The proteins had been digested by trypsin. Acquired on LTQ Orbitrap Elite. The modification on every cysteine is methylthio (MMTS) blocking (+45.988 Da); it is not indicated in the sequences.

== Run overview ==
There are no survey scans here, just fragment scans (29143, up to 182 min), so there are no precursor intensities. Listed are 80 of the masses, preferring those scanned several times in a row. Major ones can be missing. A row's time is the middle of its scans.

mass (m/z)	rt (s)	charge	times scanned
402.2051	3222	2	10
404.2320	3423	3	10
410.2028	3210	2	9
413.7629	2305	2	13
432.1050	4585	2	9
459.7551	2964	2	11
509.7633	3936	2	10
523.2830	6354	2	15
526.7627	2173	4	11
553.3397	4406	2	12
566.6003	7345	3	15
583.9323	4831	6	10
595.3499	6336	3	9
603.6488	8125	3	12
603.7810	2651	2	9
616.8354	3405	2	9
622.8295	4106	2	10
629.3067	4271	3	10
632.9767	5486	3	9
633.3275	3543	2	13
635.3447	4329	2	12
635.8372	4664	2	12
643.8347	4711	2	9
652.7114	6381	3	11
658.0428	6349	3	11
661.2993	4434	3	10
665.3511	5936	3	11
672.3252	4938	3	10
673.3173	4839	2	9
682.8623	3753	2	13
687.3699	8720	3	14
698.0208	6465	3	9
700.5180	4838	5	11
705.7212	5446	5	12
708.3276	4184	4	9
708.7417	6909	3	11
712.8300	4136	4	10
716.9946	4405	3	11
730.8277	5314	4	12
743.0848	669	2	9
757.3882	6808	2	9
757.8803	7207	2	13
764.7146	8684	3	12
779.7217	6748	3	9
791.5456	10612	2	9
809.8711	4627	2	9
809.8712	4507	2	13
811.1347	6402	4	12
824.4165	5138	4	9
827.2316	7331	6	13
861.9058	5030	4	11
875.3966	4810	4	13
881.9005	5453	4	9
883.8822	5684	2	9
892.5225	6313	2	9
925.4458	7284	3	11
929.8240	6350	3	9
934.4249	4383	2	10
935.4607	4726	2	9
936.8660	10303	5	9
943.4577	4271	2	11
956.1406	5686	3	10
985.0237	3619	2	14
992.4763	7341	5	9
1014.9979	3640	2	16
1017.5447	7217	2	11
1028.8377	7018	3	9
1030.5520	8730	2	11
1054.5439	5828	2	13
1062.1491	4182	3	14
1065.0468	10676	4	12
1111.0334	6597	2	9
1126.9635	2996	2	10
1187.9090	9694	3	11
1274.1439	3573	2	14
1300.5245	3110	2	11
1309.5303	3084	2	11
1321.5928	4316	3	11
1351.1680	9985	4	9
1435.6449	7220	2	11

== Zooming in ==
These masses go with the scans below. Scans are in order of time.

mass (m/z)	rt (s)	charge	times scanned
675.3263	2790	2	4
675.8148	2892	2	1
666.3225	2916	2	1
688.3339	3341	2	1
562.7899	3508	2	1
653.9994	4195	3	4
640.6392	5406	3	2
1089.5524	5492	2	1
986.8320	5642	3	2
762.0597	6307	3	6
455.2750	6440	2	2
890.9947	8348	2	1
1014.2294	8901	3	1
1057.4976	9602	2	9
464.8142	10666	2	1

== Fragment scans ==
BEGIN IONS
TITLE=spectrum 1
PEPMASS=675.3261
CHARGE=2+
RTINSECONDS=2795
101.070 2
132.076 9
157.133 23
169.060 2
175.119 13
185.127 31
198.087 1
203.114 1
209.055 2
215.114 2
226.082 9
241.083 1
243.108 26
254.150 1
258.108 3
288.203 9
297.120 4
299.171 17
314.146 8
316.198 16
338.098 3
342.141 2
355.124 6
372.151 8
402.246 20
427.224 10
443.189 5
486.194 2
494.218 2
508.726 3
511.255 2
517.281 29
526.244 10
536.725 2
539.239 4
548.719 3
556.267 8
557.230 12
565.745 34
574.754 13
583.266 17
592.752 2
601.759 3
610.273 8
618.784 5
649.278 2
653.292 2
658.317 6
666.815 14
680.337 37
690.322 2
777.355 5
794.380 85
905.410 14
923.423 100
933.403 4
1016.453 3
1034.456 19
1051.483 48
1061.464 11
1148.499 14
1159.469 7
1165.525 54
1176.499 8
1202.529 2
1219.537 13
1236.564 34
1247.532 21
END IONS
ID: IANQENYDNIR 0.99
Peak annotations:
- immonium Q, 101.070
- a2, 157.133
- y1, 175.119
- b2, 185.127
- internal NQ-CO, 215.114
- internal NQ, 243.108
- internal QE, 258.108
- y2, 288.203
- b3, 299.171
- internal ANQ, 314.146
- internal NQE, 372.151
- y3, 402.246
- internal ANQE, 443.189
- internal NQEN, 486.194
- y8^2, 526.244
- b5, 556.267
- y9-NH3^2, 574.754
- y9^2, 583.266
- y10-NH3^2, 610.273
- y10^2, 618.784
- b6-NH3, 653.292
- precursor-NH3^2, 666.815
- y5, 680.337
- y6-NH3, 777.355
- y6, 794.380
- y7-H2O, 905.410
- y7, 923.423
- y8-NH3, 1034.456
- y8, 1051.483
- y9-NH3, 1148.499
- y9, 1165.525
- y10-NH3, 1219.537
- y10, 1236.564

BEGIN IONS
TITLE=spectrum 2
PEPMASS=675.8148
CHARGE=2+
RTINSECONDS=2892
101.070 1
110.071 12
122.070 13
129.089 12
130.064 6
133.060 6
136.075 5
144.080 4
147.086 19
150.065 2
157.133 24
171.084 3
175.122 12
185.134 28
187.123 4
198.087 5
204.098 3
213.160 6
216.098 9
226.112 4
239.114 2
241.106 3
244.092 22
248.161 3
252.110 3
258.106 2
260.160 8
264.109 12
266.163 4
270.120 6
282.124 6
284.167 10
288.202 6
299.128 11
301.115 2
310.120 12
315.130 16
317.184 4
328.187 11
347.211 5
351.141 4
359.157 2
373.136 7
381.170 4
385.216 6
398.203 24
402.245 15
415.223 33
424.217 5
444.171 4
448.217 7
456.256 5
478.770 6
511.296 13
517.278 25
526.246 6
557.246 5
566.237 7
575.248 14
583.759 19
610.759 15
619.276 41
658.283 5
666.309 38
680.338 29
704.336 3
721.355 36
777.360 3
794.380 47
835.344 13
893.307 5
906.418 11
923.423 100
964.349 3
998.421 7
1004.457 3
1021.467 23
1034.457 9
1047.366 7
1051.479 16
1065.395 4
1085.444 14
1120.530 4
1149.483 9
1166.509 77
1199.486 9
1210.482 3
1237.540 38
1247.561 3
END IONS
Compared with scan 1, this peptide measures about 0.98 Da heavier. Recurring here: scan 1's y1, y2, y3, y5, y6, y7, y8 and y8^2. Moved by the same mass, divided by the ion's charge: scan 1's y9 to 1166.509, y9^2 to 583.759, y10 to 1237.540, y10^2 to 619.276.
ID: IAN[+0.9840]QENYDNIR 0.99
Peak annotations:
- immonium Q, 101.070
- immonium Y, 136.075
- a2, 157.133
- y1, 175.122
- internal N[+0.9840]Q-CO, 216.098
- internal N[+0.9840]Q, 244.092
- y2, 288.202
- internal AN[+0.9840]Q, 315.130
- internal N[+0.9840]QE, 373.136
- y3-NH3, 385.216
- y3, 402.245
- internal AN[+0.9840]QE, 444.171
- y4, 517.278
- y8^2, 526.246
- y9-NH3^2, 575.248
- y9^2, 583.759
- y10-NH3^2, 610.759
- y10^2, 619.276
- y5, 680.338
- y6-NH3, 777.360
- y6, 794.380
- y7, 923.423
- y8-NH3, 1034.457
- y8, 1051.479
- y9-NH3, 1149.483
- y9, 1166.509
- y10, 1237.540

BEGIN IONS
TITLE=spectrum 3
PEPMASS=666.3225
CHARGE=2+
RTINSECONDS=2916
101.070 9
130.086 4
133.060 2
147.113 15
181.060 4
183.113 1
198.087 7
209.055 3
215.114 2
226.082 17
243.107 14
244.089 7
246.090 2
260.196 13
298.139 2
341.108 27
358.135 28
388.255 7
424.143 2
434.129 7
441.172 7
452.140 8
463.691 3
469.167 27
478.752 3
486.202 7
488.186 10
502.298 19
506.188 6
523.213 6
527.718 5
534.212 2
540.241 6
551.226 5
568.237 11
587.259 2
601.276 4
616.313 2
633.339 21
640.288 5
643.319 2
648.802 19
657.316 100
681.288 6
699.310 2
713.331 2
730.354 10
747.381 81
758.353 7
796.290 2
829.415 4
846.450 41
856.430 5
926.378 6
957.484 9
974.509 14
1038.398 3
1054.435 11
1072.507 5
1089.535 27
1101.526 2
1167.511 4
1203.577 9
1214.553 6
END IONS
ID: QNDQVNMNQIK 0.99
Peak annotations:
- a1, 101.070
- y1-NH3, 130.086
- y1, 147.113
- a2, 215.114
- b2-NH3, 226.082
- b2, 243.107
- internal NM, 246.090
- y2, 260.196
- b3-NH3, 341.108
- b3, 358.135
- y3, 388.255
- b4-NH3, 469.167
- y4, 502.298
- b5-NH3, 568.237
- y5-NH3, 616.313
- y5, 633.339
- precursor-H2O^2, 657.316
- b6-H2O, 681.288
- b6, 699.310
- y6-NH3, 730.354
- y6, 747.381
- y7, 846.450
- b8-H2O, 926.378
- y8-NH3, 957.484
- y8, 974.509
- b9-H2O, 1054.435
- y9-NH3, 1072.507
- y9, 1089.535
- b10-H2O, 1167.511
- y10, 1203.577

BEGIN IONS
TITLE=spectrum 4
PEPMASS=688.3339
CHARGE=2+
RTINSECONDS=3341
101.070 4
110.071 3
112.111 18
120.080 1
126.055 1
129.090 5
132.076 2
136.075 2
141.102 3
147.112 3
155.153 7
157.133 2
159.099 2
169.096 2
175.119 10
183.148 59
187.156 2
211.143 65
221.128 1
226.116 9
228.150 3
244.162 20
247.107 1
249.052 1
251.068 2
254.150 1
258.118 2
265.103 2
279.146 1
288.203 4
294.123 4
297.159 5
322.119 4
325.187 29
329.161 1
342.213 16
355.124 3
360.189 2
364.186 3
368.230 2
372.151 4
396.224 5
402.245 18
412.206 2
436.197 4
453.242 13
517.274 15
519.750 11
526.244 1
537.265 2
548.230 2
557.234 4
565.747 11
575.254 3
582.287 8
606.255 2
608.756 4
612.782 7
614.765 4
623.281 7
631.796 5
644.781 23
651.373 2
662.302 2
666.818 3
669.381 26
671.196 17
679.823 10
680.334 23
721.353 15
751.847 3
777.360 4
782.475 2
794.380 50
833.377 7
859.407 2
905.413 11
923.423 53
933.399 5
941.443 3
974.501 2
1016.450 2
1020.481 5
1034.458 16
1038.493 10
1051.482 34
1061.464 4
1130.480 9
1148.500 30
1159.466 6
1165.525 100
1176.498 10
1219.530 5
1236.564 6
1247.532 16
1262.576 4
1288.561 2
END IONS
Relative to scan 1, the neutral mass is about 26.02 Da heavier. The peaks in common include that scan's y3, y5, y6, y7, y8, y8^2, y9 and y10. Moved by the same mass: that scan's b2 to 211.143, b3 to 325.187, b5 to 582.287.
ID: [+26.0157]-IANQENYDNIR 0.85
Peak annotations:
- immonium Q, 101.070
- a1, 112.111
- immonium Y, 136.075
- y1, 175.119
- a2, 183.148
- b2, 211.143
- y2, 288.203
- b3, 325.187
- internal NQE, 372.151
- y3, 402.245
- b4, 453.242
- y4, 517.274
- y8^2, 526.244
- b5, 582.287
- precursor-NH3^2, 679.823
- y5, 680.334
- y6-NH3, 777.360
- y6, 794.380
- b7, 859.407
- y7-H2O, 905.413
- y7, 923.423
- y8-NH3, 1034.458
- y8, 1051.482
- y9-NH3, 1148.500
- y9, 1165.525
- y10-NH3, 1219.530
- y10, 1236.564

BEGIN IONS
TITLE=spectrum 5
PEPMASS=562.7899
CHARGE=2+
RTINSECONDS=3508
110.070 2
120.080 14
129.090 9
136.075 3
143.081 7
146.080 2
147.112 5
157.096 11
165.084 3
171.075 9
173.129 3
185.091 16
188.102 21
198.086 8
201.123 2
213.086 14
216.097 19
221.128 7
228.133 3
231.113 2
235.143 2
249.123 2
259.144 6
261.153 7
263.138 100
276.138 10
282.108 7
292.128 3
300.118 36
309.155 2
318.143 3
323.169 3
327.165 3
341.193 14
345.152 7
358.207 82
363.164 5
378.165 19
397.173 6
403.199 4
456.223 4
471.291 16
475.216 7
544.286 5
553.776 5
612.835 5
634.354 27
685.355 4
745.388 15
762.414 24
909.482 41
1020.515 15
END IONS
ID: NTFQYLPNK 0.99
Peak annotations:
- immonium F, 120.080
- immonium Y, 136.075
- y1, 147.112
- a2, 188.102
- b2-H2O, 198.086
- b2, 216.097
- internal TF-CO, 221.128
- internal TF-H2O, 231.113
- internal TF, 249.123
- y2, 261.153
- internal QY, 292.128
- b3-H2O, 345.152
- y3, 358.207
- b3, 363.164
- y4, 471.291
- precursor-H2O^2, 553.776
- y5, 634.354
- y6-NH3, 745.388
- y6, 762.414
- y7, 909.482

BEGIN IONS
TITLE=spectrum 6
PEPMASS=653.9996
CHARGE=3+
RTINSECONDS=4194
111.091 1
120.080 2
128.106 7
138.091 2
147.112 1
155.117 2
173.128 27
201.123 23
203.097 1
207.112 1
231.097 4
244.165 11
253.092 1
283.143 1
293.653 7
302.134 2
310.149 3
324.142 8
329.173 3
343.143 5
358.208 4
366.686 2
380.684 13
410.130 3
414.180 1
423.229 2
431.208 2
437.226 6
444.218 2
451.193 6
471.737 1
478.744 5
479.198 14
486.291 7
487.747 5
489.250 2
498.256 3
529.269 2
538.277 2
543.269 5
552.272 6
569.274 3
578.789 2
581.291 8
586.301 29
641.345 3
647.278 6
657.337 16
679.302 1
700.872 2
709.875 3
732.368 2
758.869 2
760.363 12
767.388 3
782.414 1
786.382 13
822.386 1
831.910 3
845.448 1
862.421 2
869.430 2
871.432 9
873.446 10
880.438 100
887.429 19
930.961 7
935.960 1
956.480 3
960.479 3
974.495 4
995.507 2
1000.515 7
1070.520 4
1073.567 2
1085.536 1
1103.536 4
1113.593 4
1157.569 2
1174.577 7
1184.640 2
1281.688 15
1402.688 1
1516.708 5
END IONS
ID: VTPEDHPALLTEAPMNPK 0.95
Peak annotations:
- y1, 147.112
- a2, 173.128
- b2, 201.123
- internal TE, 231.097
- y2, 244.165
- internal DH, 253.092
- y5^2, 293.653
- internal TEA, 302.134
- y6^2, 329.173
- internal PMN, 343.143
- y3, 358.208
- internal APMN, 414.180
- y8^2, 444.218
- b9-H2O^2, 471.737
- y4, 489.250
- y5-NH3, 569.274
- y5, 586.301
- y12^2, 641.345
- internal PEDHPA, 647.278
- y6, 657.337
- b6, 679.302
- y13-H2O^2, 700.872
- y13^2, 709.875
- y14-NH3^2, 758.869
- y14^2, 767.388
- y7, 786.382
- y15^2, 831.910
- y16-H2O^2, 871.432
- y16^2, 880.438
- y8, 887.429
- y17^2, 930.961
- b9, 960.479
- y9, 1000.515
- b10, 1073.567
- y10, 1113.593
- y11, 1184.640
- y12, 1281.688

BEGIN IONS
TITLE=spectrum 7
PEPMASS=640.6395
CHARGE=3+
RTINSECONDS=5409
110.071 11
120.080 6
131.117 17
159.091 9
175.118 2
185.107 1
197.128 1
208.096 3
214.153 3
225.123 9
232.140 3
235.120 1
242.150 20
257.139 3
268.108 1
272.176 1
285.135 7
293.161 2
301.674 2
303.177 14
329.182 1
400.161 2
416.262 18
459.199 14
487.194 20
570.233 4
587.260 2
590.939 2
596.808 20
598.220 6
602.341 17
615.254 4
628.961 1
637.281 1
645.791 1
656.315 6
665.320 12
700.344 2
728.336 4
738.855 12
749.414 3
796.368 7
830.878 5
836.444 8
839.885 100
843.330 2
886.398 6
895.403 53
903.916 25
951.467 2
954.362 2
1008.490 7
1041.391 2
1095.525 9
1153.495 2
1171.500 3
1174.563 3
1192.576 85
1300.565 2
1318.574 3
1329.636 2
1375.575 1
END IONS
ID: no peptide assigned

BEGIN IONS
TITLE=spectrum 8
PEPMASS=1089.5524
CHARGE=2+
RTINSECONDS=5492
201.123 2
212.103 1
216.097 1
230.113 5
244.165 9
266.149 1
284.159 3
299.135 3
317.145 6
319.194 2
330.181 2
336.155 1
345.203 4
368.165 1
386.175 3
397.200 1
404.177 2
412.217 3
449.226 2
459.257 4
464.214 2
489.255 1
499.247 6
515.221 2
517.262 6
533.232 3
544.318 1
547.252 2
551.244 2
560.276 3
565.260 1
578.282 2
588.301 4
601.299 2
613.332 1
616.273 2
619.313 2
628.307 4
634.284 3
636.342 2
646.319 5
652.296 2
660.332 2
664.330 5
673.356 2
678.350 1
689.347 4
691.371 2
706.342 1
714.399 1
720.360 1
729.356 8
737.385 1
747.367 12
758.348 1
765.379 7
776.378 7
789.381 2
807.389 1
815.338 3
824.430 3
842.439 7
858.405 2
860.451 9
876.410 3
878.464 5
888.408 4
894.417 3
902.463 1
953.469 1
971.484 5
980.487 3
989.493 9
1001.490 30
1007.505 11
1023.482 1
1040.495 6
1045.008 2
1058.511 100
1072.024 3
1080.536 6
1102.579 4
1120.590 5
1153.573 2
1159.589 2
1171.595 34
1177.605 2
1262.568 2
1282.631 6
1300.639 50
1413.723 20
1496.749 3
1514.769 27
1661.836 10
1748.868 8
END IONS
ID: LSTQSFTIEIGPQSTENTPK 0.99
Peak annotations:
- b2, 201.123
- internal TQ-H2O, 212.103
- internal QS, 216.097
- internal TQ, 230.113
- y2, 244.165
- b3-H2O, 284.159
- internal STQ-H2O, 299.135
- internal STQ, 317.145
- internal SFT, 336.155
- internal STQS, 404.177
- b4-H2O, 412.217
- y4, 459.257
- internal TQSF, 464.214
- b5-H2O, 499.247
- b5, 517.262
- y5, 588.301
- b6-H2O, 646.319
- b6, 664.330
- y6, 689.347
- a7, 737.385
- b7-H2O, 747.367
- b7, 765.379
- y7, 776.378
- b8-H2O, 860.451
- b8, 878.464
- y18-H2O^2, 980.487
- y18^2, 989.493
- y9, 1001.490
- b9, 1007.505
- y10-H2O, 1040.495
- y10, 1058.511
- precursor-H2O^2, 1080.536
- b10-H2O, 1102.579
- b10, 1120.590
- b11-H2O, 1159.589
- y11, 1171.595
- b11, 1177.605
- y12-H2O, 1282.631
- y12, 1300.639
- y13, 1413.723
- y14-H2O, 1496.749
- y14, 1514.769
- y15, 1661.836
- y16, 1748.868

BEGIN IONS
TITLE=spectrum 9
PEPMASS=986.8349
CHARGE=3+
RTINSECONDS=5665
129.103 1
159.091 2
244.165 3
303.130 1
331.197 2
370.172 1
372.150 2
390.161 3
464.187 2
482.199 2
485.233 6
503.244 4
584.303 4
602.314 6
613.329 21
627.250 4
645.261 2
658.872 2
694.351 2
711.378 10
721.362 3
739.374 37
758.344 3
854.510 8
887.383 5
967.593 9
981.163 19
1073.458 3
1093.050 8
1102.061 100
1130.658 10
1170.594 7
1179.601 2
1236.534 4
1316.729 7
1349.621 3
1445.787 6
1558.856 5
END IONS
ID: SSQSLVHTN[+0.9840]GNTYLHWYLQKPGLSPK selected as M+2 0.70; SSQSLVHTNGN[+0.9840]TYLHWYLQKPGLSPK selected as M+2 0.15
Peak annotations, assuming the first:
- y1-H2O, 129.103
- immonium W, 159.091
- y2, 244.165
- b3, 303.130
- y3, 331.197
- b4-H2O, 372.150
- b4, 390.161
- b5-H2O, 485.233
- b5, 503.244
- b6-H2O, 584.303
- b6, 602.314
- y11^2, 658.872
- a7, 711.378
- b7-H2O, 721.362
- b7, 739.374
- y8, 854.510
- y9, 967.593
- y10, 1130.658
- y11, 1316.729

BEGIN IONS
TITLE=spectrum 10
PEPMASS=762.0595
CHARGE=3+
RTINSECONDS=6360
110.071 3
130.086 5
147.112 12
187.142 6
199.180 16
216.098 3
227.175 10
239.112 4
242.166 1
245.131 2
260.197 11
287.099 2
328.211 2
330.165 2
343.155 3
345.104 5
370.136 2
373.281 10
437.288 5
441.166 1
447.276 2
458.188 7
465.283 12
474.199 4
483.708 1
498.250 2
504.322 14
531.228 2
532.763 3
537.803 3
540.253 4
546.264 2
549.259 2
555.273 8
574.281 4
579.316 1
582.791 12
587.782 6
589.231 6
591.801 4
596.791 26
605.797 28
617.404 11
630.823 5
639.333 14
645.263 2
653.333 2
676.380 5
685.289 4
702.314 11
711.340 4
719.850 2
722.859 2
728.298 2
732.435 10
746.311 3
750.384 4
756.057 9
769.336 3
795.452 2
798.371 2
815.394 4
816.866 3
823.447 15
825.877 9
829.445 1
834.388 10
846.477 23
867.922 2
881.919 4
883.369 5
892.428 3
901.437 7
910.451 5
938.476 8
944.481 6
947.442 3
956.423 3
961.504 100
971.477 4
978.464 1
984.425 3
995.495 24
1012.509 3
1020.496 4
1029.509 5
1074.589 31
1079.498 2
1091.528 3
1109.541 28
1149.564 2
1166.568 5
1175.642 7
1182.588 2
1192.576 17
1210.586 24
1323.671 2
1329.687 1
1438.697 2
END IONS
ID: IITHPNFNGNTLDNDIMLIK selected as M+1 0.90
Peak annotations:
- immonium H, 110.071
- y1-NH3, 130.086
- y1, 147.112
- y3^2, 187.142
- a2, 199.180
- internal NT, 216.098
- b2, 227.175
- internal TH, 239.112
- internal IM, 245.131
- y2, 260.197
- internal TLD, 330.165
- internal DND, 345.104
- y3, 373.281
- a4, 437.288
- b4-H2O, 447.276
- internal LDND, 458.188
- b4, 465.283
- internal NDIM, 474.199
- y4, 504.322
- y9^2, 537.803
- b10-NH3^2, 546.264
- y10-H2O^2, 579.316
- b11-NH3^2, 596.791
- y5, 617.404
- b12-NH3^2, 653.333
- b6, 676.380
- y6, 732.435
- precursor-NH3^3, 756.057
- a7, 795.452
- b7, 823.447
- y7-NH3, 829.445
- y7, 846.477
- b16-NH3^2, 881.919
- y16-NH3^2, 901.437
- y8-NH3, 944.481
- b17-NH3^2, 947.442
- y8, 961.504
- b18^2, 1012.509
- y18-NH3^2, 1020.496
- y9, 1074.589
- b10-NH3, 1091.528
- y10, 1175.642
- b11-NH3, 1192.576
- y12-NH3, 1329.687

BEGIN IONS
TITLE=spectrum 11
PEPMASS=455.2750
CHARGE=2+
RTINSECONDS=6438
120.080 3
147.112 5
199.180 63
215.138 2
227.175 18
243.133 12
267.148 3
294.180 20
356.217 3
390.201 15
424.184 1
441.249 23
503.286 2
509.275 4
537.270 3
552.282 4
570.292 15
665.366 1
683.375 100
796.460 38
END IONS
ID: IILEFFK 0.99
Peak annotations:
- immonium F, 120.080
- y1, 147.112
- a2, 199.180
- internal LE-CO, 215.138
- b2, 227.175
- internal LE, 243.133
- y2, 294.180
- internal ILE, 356.217
- internal LEF, 390.201
- internal EFF, 424.184
- y3, 441.249
- internal ILEF, 503.286
- internal LEFF, 537.270
- y4-H2O, 552.282
- y4, 570.292
- y5-H2O, 665.366
- y5, 683.375
- y6, 796.460

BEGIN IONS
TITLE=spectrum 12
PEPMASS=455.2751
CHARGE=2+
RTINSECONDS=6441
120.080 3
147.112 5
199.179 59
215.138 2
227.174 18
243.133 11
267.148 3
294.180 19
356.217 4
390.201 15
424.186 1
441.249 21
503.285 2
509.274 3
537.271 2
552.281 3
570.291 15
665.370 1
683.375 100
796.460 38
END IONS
The same precursor as scan 11 and at about the same time. Recurring here: scan 11's b2, y1, y2, y3, y4, y5 and y6.
ID: IILEFFK 0.99
Peak annotations:
- immonium F, 120.080
- y1, 147.112
- a2, 199.179
- internal LE-CO, 215.138
- b2, 227.174
- internal LE, 243.133
- y2, 294.180
- internal ILE, 356.217
- internal LEF, 390.201
- internal EFF, 424.186
- y3, 441.249
- internal ILEF, 503.285
- internal LEFF, 537.271
- y4-H2O, 552.281
- y4, 570.291
- y5-H2O, 665.370
- y5, 683.375
- y6, 796.460

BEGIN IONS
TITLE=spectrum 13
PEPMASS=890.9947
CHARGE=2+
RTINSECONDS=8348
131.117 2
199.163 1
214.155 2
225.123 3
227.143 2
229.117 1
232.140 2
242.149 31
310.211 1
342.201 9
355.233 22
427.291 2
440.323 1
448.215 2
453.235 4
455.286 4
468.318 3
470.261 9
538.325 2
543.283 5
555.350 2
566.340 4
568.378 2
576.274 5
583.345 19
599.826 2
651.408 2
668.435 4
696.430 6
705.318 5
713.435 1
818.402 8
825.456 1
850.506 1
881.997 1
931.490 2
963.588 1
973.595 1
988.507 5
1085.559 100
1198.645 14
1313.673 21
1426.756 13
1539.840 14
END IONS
ID: IQLLDLPGIIEGASEGR 0.99
Peak annotations:
- a2, 214.155
- b2-NH3, 225.123
- internal LD, 229.117
- y2, 232.140
- b2, 242.149
- internal LLD, 342.201
- b3, 355.233
- a4, 440.323
- y4, 448.215
- internal LLDL, 455.286
- b4, 468.318
- internal QLLD, 470.261
- y11^2, 543.283
- a5, 555.350
- y6, 576.274
- b5, 583.345
- y12^2, 599.826
- a6, 668.435
- b6, 696.430
- y7, 705.318
- y8, 818.402
- b8, 850.506
- precursor-H2O^2, 881.997
- y9, 931.490
- b9, 963.588
- y10, 988.507
- y11, 1085.559
- y12, 1198.645
- y13, 1313.673
- y14, 1426.756
- y15, 1539.840

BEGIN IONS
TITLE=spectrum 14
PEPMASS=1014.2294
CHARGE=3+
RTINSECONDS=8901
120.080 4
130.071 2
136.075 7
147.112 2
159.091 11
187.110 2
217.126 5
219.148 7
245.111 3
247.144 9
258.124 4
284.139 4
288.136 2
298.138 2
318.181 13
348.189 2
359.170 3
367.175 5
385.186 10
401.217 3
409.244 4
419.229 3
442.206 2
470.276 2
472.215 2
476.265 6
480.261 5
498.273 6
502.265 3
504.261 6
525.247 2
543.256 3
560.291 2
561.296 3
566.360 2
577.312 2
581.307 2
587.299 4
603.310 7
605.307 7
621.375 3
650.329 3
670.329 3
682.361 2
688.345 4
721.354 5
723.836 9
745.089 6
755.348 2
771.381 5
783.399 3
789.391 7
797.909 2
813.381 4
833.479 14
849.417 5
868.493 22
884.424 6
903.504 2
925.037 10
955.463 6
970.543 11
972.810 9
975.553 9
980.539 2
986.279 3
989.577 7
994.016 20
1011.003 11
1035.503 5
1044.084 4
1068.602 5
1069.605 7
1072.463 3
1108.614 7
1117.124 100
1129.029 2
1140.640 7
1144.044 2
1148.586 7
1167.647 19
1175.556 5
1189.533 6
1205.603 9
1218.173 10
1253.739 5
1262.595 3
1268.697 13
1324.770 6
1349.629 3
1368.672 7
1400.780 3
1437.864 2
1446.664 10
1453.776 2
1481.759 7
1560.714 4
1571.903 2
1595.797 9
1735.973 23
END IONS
ID: FVAWTTTPWTLPSNLALAVHPDLVYVK selected as M+1 0.90
Peak annotations:
- immonium F, 120.080
- immonium Y, 136.075
- y1, 147.112
- immonium W, 159.091
- a2, 219.148
- b2, 247.144
- internal AW, 258.124
- internal PW, 284.139
- internal WT, 288.136
- b3, 318.181
- internal AWT, 359.170
- internal TPW-H2O, 367.175
- internal TPW, 385.186
- internal WTL, 401.217
- y3, 409.244
- a4, 476.265
- internal PWTL, 498.273
- b4, 504.261
- a5, 577.312
- b5-H2O, 587.299
- b5, 605.307
- internal PWTLPS, 682.361
- b6-H2O, 688.345
- b7-H2O, 789.391
- y7, 833.479
- y16^2, 868.493
- y17^2, 925.037
- y8, 970.543
- y18^2, 975.553
- y19^2, 1068.602
- y9, 1069.605
- y20-NH3^2, 1108.614
- y20^2, 1117.124
- y10, 1140.640
- y21^2, 1167.647
- y22^2, 1218.173
- y11, 1253.739
- y23^2, 1268.697
- y12, 1324.770
- y13, 1437.864
- y16, 1735.973

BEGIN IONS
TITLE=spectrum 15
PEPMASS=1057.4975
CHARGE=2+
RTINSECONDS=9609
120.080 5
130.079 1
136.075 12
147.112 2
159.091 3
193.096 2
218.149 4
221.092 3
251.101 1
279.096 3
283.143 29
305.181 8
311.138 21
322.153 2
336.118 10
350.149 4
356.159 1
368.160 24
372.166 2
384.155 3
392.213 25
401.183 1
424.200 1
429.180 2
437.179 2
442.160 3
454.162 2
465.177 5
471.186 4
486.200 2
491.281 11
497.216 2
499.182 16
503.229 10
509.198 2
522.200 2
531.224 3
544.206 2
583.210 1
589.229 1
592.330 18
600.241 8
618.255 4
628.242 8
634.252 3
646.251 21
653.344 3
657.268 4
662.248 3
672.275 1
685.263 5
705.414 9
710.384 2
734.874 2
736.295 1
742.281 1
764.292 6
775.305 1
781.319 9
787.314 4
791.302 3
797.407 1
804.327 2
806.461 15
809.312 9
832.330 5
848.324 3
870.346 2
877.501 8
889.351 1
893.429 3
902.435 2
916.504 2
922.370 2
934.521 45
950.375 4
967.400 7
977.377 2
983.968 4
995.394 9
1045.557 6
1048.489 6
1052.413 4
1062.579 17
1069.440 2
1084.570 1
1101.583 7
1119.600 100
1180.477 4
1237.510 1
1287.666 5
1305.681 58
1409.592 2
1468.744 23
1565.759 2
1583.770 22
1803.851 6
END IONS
ID: no confident match

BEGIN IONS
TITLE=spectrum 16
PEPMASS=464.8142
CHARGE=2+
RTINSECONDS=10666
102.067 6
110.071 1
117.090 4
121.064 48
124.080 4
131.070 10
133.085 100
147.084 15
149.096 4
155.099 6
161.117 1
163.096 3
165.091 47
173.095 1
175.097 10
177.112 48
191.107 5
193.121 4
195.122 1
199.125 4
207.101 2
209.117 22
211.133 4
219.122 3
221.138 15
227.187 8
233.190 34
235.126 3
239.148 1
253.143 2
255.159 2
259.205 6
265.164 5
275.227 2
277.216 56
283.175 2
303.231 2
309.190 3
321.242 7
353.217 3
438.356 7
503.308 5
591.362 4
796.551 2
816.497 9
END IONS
ID: not identified

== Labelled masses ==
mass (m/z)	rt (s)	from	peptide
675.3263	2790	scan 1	IANQENYDNIR
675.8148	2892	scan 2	IAN[+0.9840]QENYDNIR
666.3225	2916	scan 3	QNDQVNMNQIK
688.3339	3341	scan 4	[+26.0157]-IANQENYDNIR
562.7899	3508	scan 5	NTFQYLPNK
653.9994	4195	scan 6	VTPEDHPALLTEAPMNPK
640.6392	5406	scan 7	unknown
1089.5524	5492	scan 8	LSTQSFTIEIGPQSTENTPK
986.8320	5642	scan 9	SSQSLVHTN[+0.9840]GNTYLHWYLQKPGLSPK selected as M+2 (uncertain)
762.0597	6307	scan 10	IITHPNFNGNTLDNDIMLIK selected as M+1
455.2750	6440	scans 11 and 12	IILEFFK
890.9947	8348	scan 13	IQLLDLPGIIEGASEGR
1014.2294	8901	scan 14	FVAWTTTPWTLPSNLALAVHPDLVYVK selected as M+1
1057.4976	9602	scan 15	unknown
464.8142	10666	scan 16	unknown